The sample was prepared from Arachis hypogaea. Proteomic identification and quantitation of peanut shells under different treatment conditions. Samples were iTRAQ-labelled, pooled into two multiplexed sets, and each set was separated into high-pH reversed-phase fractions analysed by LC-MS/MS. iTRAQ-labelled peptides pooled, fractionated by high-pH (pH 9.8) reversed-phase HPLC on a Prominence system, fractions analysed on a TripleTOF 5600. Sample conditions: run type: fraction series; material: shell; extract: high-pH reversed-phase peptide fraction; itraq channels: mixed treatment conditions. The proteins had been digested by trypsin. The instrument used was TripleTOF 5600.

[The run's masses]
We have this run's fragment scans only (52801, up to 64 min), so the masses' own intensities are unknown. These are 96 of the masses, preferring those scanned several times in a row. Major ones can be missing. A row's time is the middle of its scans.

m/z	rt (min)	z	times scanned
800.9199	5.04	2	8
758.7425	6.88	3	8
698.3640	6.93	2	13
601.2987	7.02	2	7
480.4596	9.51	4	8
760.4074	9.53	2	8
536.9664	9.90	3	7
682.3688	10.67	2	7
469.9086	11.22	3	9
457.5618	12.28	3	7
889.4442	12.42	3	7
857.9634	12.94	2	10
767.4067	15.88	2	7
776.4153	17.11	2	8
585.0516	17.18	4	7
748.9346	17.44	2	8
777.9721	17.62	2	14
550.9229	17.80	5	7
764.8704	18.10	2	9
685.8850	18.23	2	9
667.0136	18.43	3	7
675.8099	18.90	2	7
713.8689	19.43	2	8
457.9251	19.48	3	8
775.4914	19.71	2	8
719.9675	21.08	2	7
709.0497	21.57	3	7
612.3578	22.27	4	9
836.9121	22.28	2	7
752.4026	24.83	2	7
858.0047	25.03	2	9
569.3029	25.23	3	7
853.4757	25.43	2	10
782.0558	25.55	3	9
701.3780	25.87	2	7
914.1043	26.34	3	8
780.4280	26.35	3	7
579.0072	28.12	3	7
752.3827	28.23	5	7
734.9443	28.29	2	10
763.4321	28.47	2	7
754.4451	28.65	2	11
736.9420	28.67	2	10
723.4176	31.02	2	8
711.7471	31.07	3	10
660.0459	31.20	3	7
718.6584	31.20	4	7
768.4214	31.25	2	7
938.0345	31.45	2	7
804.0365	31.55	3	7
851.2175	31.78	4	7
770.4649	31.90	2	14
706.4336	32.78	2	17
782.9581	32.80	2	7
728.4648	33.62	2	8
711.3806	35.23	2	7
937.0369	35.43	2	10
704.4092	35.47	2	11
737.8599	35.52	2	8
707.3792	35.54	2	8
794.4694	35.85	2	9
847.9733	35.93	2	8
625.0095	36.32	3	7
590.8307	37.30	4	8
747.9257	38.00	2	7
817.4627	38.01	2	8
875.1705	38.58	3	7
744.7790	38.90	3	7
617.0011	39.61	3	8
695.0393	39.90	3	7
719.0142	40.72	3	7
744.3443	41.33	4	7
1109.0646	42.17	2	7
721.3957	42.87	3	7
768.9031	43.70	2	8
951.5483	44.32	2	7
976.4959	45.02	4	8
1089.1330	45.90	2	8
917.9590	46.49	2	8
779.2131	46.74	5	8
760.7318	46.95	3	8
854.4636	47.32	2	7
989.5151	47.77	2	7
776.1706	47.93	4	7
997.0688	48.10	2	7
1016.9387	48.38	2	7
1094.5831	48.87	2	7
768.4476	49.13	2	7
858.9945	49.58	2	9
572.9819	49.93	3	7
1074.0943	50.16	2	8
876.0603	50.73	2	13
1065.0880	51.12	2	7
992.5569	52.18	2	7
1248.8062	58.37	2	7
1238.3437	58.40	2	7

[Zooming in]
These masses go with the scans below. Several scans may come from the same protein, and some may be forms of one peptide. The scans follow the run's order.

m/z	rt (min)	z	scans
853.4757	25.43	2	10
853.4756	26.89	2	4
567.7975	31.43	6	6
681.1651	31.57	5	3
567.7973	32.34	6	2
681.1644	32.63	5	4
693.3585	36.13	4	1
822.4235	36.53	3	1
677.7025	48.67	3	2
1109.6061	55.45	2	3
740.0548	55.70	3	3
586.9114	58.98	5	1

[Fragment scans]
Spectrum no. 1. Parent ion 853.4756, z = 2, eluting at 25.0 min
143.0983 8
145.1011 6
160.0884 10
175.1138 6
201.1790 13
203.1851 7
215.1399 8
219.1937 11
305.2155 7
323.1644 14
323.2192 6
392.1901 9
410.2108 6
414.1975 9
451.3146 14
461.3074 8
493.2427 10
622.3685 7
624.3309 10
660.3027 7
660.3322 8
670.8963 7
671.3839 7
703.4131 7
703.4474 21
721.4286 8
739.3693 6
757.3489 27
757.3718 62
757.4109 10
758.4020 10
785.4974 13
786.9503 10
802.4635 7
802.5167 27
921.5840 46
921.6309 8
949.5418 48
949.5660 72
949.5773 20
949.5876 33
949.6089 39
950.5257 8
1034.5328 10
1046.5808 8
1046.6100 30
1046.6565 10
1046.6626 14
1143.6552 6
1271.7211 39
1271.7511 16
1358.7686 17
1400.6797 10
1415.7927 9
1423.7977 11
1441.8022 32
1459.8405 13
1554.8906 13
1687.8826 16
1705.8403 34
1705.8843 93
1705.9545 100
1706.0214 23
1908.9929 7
Matched peaks: 660.3322 (y6); 757.3718 (y7); 461.3074 (b1); 703.4474 (b3); 802.5167 (b4); 949.5773 (b5); 1046.6100 (b6); 1271.7511 (b8); 1358.7686 (b9); 1459.8405 (b10); 786.9503 (b11++); 739.3693 (y7-H2O); 785.4974 (b4-NH3); 670.8963 (b9-H2O++); 671.3839 (b9-NH3++); 1441.8022 (b10-H2O); 1554.8906 (b11-H2O); 921.5840 (a5); 414.1975 (int. PQST); 624.3309 (int. PPQSTL)
Peptide: [iTRAQ8plex]-RLEVFPPQSTLD (very high)

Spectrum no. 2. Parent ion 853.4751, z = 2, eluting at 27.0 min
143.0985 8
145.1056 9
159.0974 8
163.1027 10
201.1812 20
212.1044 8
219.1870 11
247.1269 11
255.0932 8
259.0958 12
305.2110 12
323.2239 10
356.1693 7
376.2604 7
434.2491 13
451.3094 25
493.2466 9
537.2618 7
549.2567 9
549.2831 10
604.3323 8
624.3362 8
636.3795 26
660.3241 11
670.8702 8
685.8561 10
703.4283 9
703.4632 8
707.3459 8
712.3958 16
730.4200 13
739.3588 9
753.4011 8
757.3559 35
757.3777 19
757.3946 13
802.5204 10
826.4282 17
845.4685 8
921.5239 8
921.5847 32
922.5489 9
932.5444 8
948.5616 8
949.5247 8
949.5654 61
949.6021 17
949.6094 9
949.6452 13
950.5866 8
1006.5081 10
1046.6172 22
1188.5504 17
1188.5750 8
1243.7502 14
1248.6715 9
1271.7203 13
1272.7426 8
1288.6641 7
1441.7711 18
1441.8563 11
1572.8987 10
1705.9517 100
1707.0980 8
The same precursor as scan 1, but 2 min later. The peaks in common include scan 1's b4, b5, b6, y6 and y7.
Matched peaks: 247.1269 (y2); 660.3241 (y6); 757.3777 (y7); 703.4283 (b3); 802.5204 (b4); 949.5654 (b5); 1046.6172 (b6); 1271.7203 (b8); 636.3795 (b8++); 730.4200 (b10++); 1572.8987 (b11); 739.3588 (y7-H2O); 932.5444 (b5-NH3); 921.5847 (a5); 624.3362 (int. PPQSTL); 305.2110 (whole tag)
Peptide: [iTRAQ8plex]-RLEVFPPQSTLD (very high)

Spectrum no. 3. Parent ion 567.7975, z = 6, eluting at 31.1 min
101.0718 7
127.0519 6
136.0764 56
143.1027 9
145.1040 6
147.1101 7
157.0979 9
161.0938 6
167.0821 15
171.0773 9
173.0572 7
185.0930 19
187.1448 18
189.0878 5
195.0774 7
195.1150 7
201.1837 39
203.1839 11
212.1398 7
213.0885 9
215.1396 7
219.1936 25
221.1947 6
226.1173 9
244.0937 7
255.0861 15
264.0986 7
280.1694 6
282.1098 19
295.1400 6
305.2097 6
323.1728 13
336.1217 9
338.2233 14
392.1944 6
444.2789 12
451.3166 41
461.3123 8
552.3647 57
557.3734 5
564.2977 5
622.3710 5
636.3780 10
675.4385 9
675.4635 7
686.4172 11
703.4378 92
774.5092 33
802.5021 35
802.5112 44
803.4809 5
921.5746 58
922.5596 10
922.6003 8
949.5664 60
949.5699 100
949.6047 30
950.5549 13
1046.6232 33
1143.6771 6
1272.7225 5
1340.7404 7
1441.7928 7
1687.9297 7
Relative to scan 1, the neutral mass is about 1695.80 Da heavier. Shared peaks include that scan's b1, b3, b4, b5 and b6.
Matched peaks: 451.3166 (y1); 552.3647 (y2); 461.3123 (b1); 703.4378 (b3); 802.5112 (b4); 949.5699 (b5); 1046.6232 (b6); 1143.6771 (b7); 636.3780 (b8++); 1687.9297 (b12); 557.3734 (b2-NH3); 686.4172 (b3-NH3); 1441.7928 (b10-H2O); 675.4385 (a3); 774.5092 (a4); 921.5746 (a5); 157.0979 (int. PS-CO); 167.0821 (int. PS-H2O); 171.0773 (int. ST-H2O); 185.0930 (int. PS); 187.1448 (int. TL-CO); 189.0878 (int. ST); 213.0885 (int. DP); 215.1396 (int. TL); 226.1173 (int. PQ); 244.0937 (int. DQ); 323.1728 (int. PPQ); 101.0718 (Q immonium); 136.0764 (Y immonium); 305.2097 (whole tag)
Peptide: [iTRAQ8plex]-RLEVFPPQSTLDPSIYGDQTSTITK[iTRAQ8plex] (high)

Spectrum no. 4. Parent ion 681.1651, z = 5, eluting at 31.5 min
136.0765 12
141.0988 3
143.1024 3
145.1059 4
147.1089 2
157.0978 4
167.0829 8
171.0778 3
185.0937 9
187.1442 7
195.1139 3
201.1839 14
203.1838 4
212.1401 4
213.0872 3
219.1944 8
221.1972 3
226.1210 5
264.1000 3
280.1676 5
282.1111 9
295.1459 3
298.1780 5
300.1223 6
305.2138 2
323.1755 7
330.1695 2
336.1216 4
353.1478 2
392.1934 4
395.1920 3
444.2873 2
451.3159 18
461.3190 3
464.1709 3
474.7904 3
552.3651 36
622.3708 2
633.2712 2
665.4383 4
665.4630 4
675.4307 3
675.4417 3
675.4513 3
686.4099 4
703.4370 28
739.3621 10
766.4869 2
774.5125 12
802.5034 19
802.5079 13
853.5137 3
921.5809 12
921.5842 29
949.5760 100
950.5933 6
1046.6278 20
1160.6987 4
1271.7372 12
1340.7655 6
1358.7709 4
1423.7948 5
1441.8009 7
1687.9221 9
Same neutral mass as scan 3, in a different charge state and at about the same time. Recurring here: scan 3's b1, b3, b4, b5, b6, b12, y1 and y2.
Matched peaks: 451.3159 (y1); 552.3651 (y2); 665.4383 (y3); 766.4869 (y4); 461.3190 (b1); 703.4370 (b3); 802.5079 (b4); 949.5760 (b5); 1046.6278 (b6); 1271.7372 (b8); 1358.7709 (b9); 1687.9221 (b12); 686.4099 (b3-NH3); 1340.7655 (b9-H2O); 1441.8009 (b10-H2O); 675.4417 (a3); 774.5125 (a4); 921.5809 (a5); 195.1139 (int. PP); 213.0872 (int. DP); 136.0765 (Y immonium); 305.2138 (whole tag)
Peptide: [iTRAQ8plex]-RLEVFPPQSTLDPSIYGDQTSTITK[iTRAQ8plex] (very high)

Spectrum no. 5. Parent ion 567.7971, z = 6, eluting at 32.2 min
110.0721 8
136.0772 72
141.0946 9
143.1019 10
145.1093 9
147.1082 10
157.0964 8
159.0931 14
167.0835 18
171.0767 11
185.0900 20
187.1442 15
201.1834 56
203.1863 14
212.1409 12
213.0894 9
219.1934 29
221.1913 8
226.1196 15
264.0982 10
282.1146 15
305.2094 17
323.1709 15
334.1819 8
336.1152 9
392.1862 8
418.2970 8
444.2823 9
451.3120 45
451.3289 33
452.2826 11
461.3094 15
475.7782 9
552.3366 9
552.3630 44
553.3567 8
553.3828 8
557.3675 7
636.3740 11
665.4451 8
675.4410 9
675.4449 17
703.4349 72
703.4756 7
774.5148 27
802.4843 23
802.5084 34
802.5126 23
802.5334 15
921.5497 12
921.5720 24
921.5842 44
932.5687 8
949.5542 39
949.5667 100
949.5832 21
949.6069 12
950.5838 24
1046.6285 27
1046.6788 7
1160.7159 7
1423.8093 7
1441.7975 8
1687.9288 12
The same precursor as scan 3. The peaks in common include scan 3's b3, b4, b5, b6, b8++, b12, y1 and y2.
Matched peaks: 451.3120 (y1); 552.3630 (y2); 665.4451 (y3); 461.3094 (b1); 703.4349 (b3); 802.5084 (b4); 949.5832 (b5); 1046.6285 (b6); 636.3740 (b8++); 1687.9288 (b12); 557.3675 (b2-NH3); 1441.7975 (b10-H2O); 675.4449 (a3); 774.5148 (a4); 921.5842 (a5); 323.1709 (int. PPQ); 336.1152 (int. YGD); 136.0772 (Y immonium); 305.2094 (whole tag); 950.5838 (b5 isotope)
Peptide: [iTRAQ8plex]-RLEVFPPQSTLDPSIYGDQTSTITK[iTRAQ8plex] (high)

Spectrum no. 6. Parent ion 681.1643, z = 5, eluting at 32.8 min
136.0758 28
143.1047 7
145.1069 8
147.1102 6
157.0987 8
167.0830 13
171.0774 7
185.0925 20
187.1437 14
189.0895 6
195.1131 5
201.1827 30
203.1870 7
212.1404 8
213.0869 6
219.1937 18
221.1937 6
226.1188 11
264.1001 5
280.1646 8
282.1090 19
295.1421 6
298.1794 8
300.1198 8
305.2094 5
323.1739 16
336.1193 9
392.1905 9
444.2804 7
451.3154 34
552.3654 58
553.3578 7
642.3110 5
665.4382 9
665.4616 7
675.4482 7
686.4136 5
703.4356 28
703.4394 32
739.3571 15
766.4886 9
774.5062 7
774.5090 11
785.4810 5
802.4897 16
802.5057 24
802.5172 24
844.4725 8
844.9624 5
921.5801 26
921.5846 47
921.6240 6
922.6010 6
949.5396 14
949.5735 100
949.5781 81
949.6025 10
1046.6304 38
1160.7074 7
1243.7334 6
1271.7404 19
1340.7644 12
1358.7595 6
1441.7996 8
The same precursor as scan 4. Shared peaks include that scan's b4, b5, b6, b8, b9, y1, y2 and y4.
Matched peaks: 451.3154 (y1); 552.3654 (y2); 665.4616 (y3); 766.4886 (y4); 703.4394 (b3); 802.5057 (b4); 949.5781 (b5); 1046.6304 (b6); 1271.7404 (b8); 1358.7595 (b9); 844.4725 (b12++); 686.4136 (b3-NH3); 785.4810 (b4-NH3); 1340.7644 (b9-H2O); 1441.7996 (b10-H2O); 675.4482 (a3); 774.5090 (a4); 921.5801 (a5); 282.1090 (int. DPS-H2O); 300.1198 (int. DPS); 323.1739 (int. PPQ); 336.1193 (int. YGD); 642.3110 (int. PQSTLD); 136.0758 (Y immonium)
Peptide: [iTRAQ8plex]-RLEVFPPQSTLDPSIYGDQTSTITK[iTRAQ8plex] (high)

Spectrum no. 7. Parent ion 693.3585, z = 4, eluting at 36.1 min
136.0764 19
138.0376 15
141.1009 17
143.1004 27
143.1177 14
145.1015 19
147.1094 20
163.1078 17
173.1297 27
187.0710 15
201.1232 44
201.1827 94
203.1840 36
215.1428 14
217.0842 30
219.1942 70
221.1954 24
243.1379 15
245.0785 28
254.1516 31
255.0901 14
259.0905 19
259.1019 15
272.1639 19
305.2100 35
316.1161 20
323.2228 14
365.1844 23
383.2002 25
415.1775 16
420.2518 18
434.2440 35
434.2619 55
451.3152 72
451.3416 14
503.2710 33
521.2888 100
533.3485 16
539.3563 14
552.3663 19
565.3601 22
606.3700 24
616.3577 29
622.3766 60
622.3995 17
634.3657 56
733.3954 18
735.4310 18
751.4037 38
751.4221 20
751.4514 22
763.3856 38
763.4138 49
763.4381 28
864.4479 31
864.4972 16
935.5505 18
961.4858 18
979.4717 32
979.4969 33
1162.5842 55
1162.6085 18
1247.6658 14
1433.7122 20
Matched peaks: 451.3152 (y1); 565.3601 (y2); 622.3766 (y3); 751.4221 (y4); 864.4972 (y5); 935.5505 (y6); 434.2619 (b1); 521.2888 (b2); 634.3657 (b3); 763.4138 (b4); 864.4479 (b5); 979.4969 (b6); 1162.5842 (y8-NH3); 503.2710 (b2-H2O); 616.3577 (b3-H2O); 961.4858 (b6-H2O); 606.3700 (a3); 305.2100 (whole tag)
Peptide: [iTRAQ8plex]-ESLETN[Deamidated]LEGLTVDEALEGNK[iTRAQ8plex] (low); [iTRAQ8plex]-ESLETN[Deamidated]LEGLTVDEAIEGNK[iTRAQ8plex] (low)

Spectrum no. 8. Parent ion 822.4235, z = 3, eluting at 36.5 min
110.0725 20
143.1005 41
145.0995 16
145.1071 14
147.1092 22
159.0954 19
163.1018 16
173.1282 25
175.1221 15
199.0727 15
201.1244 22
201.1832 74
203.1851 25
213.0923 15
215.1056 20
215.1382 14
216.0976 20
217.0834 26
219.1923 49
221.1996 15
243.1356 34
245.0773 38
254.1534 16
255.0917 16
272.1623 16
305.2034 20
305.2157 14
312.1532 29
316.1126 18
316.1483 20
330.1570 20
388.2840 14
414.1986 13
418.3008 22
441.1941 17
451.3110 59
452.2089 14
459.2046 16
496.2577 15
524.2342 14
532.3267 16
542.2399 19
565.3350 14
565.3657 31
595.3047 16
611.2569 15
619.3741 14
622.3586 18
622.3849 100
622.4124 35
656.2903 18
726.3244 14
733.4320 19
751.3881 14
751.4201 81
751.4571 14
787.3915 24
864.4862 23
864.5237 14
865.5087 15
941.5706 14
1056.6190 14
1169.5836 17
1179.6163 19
Matched peaks: 451.3110 (y1); 565.3657 (y2); 622.3849 (y3); 751.4201 (y4); 864.5237 (y5); 1179.6163 (y8); 217.0834 (b2); 459.2046 (b4); 787.3915 (b7); 199.0727 (b2-H2O); 312.1532 (b3-H2O); 441.1941 (b4-H2O); 542.2399 (b5-H2O); 656.2903 (b6-H2O); 1169.5836 (b11-H2O); 272.1623 (int. GLT); 316.1126 (int. DEA); 414.1986 (int. NLEG); 305.2157 (whole tag)
Peptide: ESLETNLEGLTVDEALEGNK[iTRAQ8plex] (low); ESLETNLEGLTVDEAIEGNK[iTRAQ8plex] (low)

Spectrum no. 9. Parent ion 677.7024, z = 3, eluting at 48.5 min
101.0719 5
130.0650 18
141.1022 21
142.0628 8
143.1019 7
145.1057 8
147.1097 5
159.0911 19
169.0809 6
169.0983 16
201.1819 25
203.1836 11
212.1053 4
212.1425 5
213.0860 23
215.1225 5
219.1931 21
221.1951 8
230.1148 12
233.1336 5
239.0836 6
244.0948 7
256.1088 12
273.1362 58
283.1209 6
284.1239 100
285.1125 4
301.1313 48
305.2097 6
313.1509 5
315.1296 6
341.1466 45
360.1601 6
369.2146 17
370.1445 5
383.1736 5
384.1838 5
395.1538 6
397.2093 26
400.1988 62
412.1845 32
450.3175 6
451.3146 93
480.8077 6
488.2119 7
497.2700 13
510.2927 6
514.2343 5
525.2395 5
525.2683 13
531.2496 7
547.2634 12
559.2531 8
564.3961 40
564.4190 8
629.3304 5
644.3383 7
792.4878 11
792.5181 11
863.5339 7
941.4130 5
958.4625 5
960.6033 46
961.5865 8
Matched peaks: 451.3146 (y1); 564.3961 (y2); 792.5181 (y4); 863.5339 (y5); 960.6033 (y6); 480.8077 (y6++); 301.1313 (b2); 400.1988 (b3); 547.2634 (b4); 283.1209 (b2-H2O); 383.1736 (b3-NH3); 941.4130 (b8-NH3); 273.1362 (a2); 141.1022 (int. PA-CO); 169.0983 (int. PA); 213.0860 (int. PD); 244.0948 (int. DQ); 284.1239 (int. PAD); 315.1296 (int. DQA); 341.1466 (int. PDQ); 397.2093 (int. LPAD); 412.1845 (int. PDQA); 488.2119 (int. FPDQ); 510.2927 (int. PADLI); 525.2683 (int. PDQAL); 101.0719 (Q immonium); 159.0911 (W immonium)
Peptide: NWVFPDQALPADLIK[iTRAQ8plex] (very high)

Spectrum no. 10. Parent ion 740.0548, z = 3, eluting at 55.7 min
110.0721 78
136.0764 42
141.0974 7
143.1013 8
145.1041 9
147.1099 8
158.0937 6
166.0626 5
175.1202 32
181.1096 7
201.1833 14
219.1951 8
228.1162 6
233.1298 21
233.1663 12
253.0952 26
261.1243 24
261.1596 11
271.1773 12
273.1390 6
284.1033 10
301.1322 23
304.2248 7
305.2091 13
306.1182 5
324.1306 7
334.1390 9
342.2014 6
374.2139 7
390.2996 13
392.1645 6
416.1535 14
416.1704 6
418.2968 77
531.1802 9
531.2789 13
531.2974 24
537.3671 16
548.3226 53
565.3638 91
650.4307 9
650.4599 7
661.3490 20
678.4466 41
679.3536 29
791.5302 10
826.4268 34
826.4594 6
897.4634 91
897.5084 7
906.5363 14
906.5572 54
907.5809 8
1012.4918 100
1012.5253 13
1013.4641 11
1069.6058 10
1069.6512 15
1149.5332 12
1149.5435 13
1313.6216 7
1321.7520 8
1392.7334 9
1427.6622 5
Matched peaks: 175.1202 (y1); 548.3226 (y4); 679.3536 (y5); 826.4268 (y6); 897.4634 (y7); 1012.4918 (y8); 1149.5435 (y9); 1427.6622 (y11); 418.2968 (b1); 565.3638 (b2); 678.4466 (b3); 791.5302 (b4); 906.5572 (b5); 1069.6058 (b6); 661.3490 (b8++); 1392.7334 (b9); 158.0937 (y1-NH3); 271.1773 (y2-NH3); 531.2974 (y4-NH3); 390.2996 (a1); 537.3671 (a2); 650.4599 (a3); 233.1298 (int. PY-CO); 233.1663 (int. FI-CO); 261.1243 (int. PY); 261.1596 (int. FI); 324.1306 (int. HDA); 334.1390 (int. DAF); 342.2014 (int. ILD); 392.1645 (int. MPY); 416.1535 (int. DYH); 531.1802 (int. DYHD); 110.0721 (H immonium); 136.0764 (Y immonium); 305.2091 (whole tag)
Peptide: [iTRAQ8plex]-LFILDYHDAFMPYLR (very high)

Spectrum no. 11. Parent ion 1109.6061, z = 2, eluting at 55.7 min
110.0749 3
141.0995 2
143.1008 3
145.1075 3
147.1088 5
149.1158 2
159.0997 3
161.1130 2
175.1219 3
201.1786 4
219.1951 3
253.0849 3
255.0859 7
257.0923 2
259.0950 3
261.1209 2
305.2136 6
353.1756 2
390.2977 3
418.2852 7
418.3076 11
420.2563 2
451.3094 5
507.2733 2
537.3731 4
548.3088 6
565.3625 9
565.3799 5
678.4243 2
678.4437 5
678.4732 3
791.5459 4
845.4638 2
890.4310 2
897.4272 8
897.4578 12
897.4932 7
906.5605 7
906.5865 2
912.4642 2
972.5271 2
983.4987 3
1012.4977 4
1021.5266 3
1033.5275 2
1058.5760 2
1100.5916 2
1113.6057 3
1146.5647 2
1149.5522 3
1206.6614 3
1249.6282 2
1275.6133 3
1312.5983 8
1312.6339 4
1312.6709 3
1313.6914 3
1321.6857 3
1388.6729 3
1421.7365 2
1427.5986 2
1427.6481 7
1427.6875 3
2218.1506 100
Same neutral mass as scan 10, in a different charge state and at about the same time. Shared peaks include that scan's b4, b5, y1, y4, y7, y8, y9 and y11.
Matched peaks: 175.1219 (y1); 548.3088 (y4); 897.4578 (y7); 1012.4977 (y8); 1149.5522 (y9); 1312.5983 (y10); 1427.6481 (y11); 565.3625 (b2); 678.4437 (b3); 791.5459 (b4); 906.5605 (b5); 1206.6614 (b7); 1321.6857 (b8); 390.2977 (a1); 537.3731 (a2); 1100.5916 (precursor-H2O++); 2218.1506 (precursor); 305.2136 (whole tag)
Peptide: [iTRAQ8plex]-LFILDYHDAFMPYLR (very high)

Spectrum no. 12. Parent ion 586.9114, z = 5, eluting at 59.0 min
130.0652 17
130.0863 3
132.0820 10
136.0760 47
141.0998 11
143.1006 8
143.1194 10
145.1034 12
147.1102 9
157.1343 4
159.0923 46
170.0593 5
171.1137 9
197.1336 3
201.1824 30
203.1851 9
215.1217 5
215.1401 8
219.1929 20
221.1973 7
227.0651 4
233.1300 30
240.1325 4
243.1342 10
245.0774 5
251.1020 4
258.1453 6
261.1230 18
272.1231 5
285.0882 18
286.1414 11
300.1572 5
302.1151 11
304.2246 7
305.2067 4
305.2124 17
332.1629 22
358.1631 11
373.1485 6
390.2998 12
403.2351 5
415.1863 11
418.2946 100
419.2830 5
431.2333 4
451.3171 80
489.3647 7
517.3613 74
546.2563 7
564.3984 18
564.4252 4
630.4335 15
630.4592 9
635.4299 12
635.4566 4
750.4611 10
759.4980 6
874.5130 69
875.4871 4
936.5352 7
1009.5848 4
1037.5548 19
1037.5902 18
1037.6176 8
Matched peaks: 451.3171 (y1); 564.3984 (y2); 635.4299 (y3); 750.4611 (y4); 936.5352 (y5); 418.2946 (b1); 517.3613 (b2); 630.4592 (b3); 759.4980 (b4); 874.5130 (b5); 1037.5902 (b6); 390.2998 (a1); 489.3647 (a2); 1009.5848 (a6); 171.1137 (int. AV); 227.0651 (int. ED-H2O); 243.1342 (int. IE); 245.0774 (int. ED); 261.1230 (int. YP); 272.1231 (int. VDG); 373.1485 (int. WDA); 546.2563 (int. PYAVD); 136.0760 (Y immonium); 159.0923 (W immonium); 305.2124 (whole tag)
Peptide: [iTRAQ8plex]-LVIEDYPYAVDGLEIWDAIK[iTRAQ8plex] (very high)

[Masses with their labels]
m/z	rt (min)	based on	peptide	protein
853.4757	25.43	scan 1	[iTRAQ8plex]-RLEVFPPQSTLD	Lipoxygenase (A0A6B9V5K7)
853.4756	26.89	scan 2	[iTRAQ8plex]-RLEVFPPQSTLD	Lipoxygenase (A0A6B9V5K7)
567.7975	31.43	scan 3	[iTRAQ8plex]-RLEVFPPQSTLDPSIYGDQTSTITK[iTRAQ8plex]	Lipoxygenase (A0A6B9V5K7)
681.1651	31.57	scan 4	[iTRAQ8plex]-RLEVFPPQSTLDPSIYGDQTSTITK[iTRAQ8plex]	Lipoxygenase (A0A6B9V5K7)
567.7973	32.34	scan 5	[iTRAQ8plex]-RLEVFPPQSTLDPSIYGDQTSTITK[iTRAQ8plex]	Lipoxygenase (A0A6B9V5K7)
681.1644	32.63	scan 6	[iTRAQ8plex]-RLEVFPPQSTLDPSIYGDQTSTITK[iTRAQ8plex]	Lipoxygenase (A0A6B9V5K7)
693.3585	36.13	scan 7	[iTRAQ8plex]-ESLETN[Deamidated]LEGLTVDEALEGNK[iTRAQ8plex] (I or L uncertain)	Lipoxygenase (A0A6B9V5K7)
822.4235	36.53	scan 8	ESLETNLEGLTVDEALEGNK[iTRAQ8plex] (I or L uncertain)	Lipoxygenase (A0A6B9V5K7)
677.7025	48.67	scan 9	NWVFPDQALPADLIK[iTRAQ8plex]	Lipoxygenase (A0A6B9V5K7)
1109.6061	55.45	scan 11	[iTRAQ8plex]-LFILDYHDAFMPYLR	Lipoxygenase (A0A6B9V5K7)
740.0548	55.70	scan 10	[iTRAQ8plex]-LFILDYHDAFMPYLR	Lipoxygenase (A0A6B9V5K7)
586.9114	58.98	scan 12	[iTRAQ8plex]-LVIEDYPYAVDGLEIWDAIK[iTRAQ8plex]	Lipoxygenase (A0A6B9V5K7)

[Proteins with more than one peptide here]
- Scans 1, 2, 3, 4, 5, 6, 7, 8, 9, 10, 11 and 12: 6 peptides of Lipoxygenase (DS421_19g647410, A0A6B9V5K7). These scans cover residues 388-447, 602-616 and 632-651 of its 867 residues.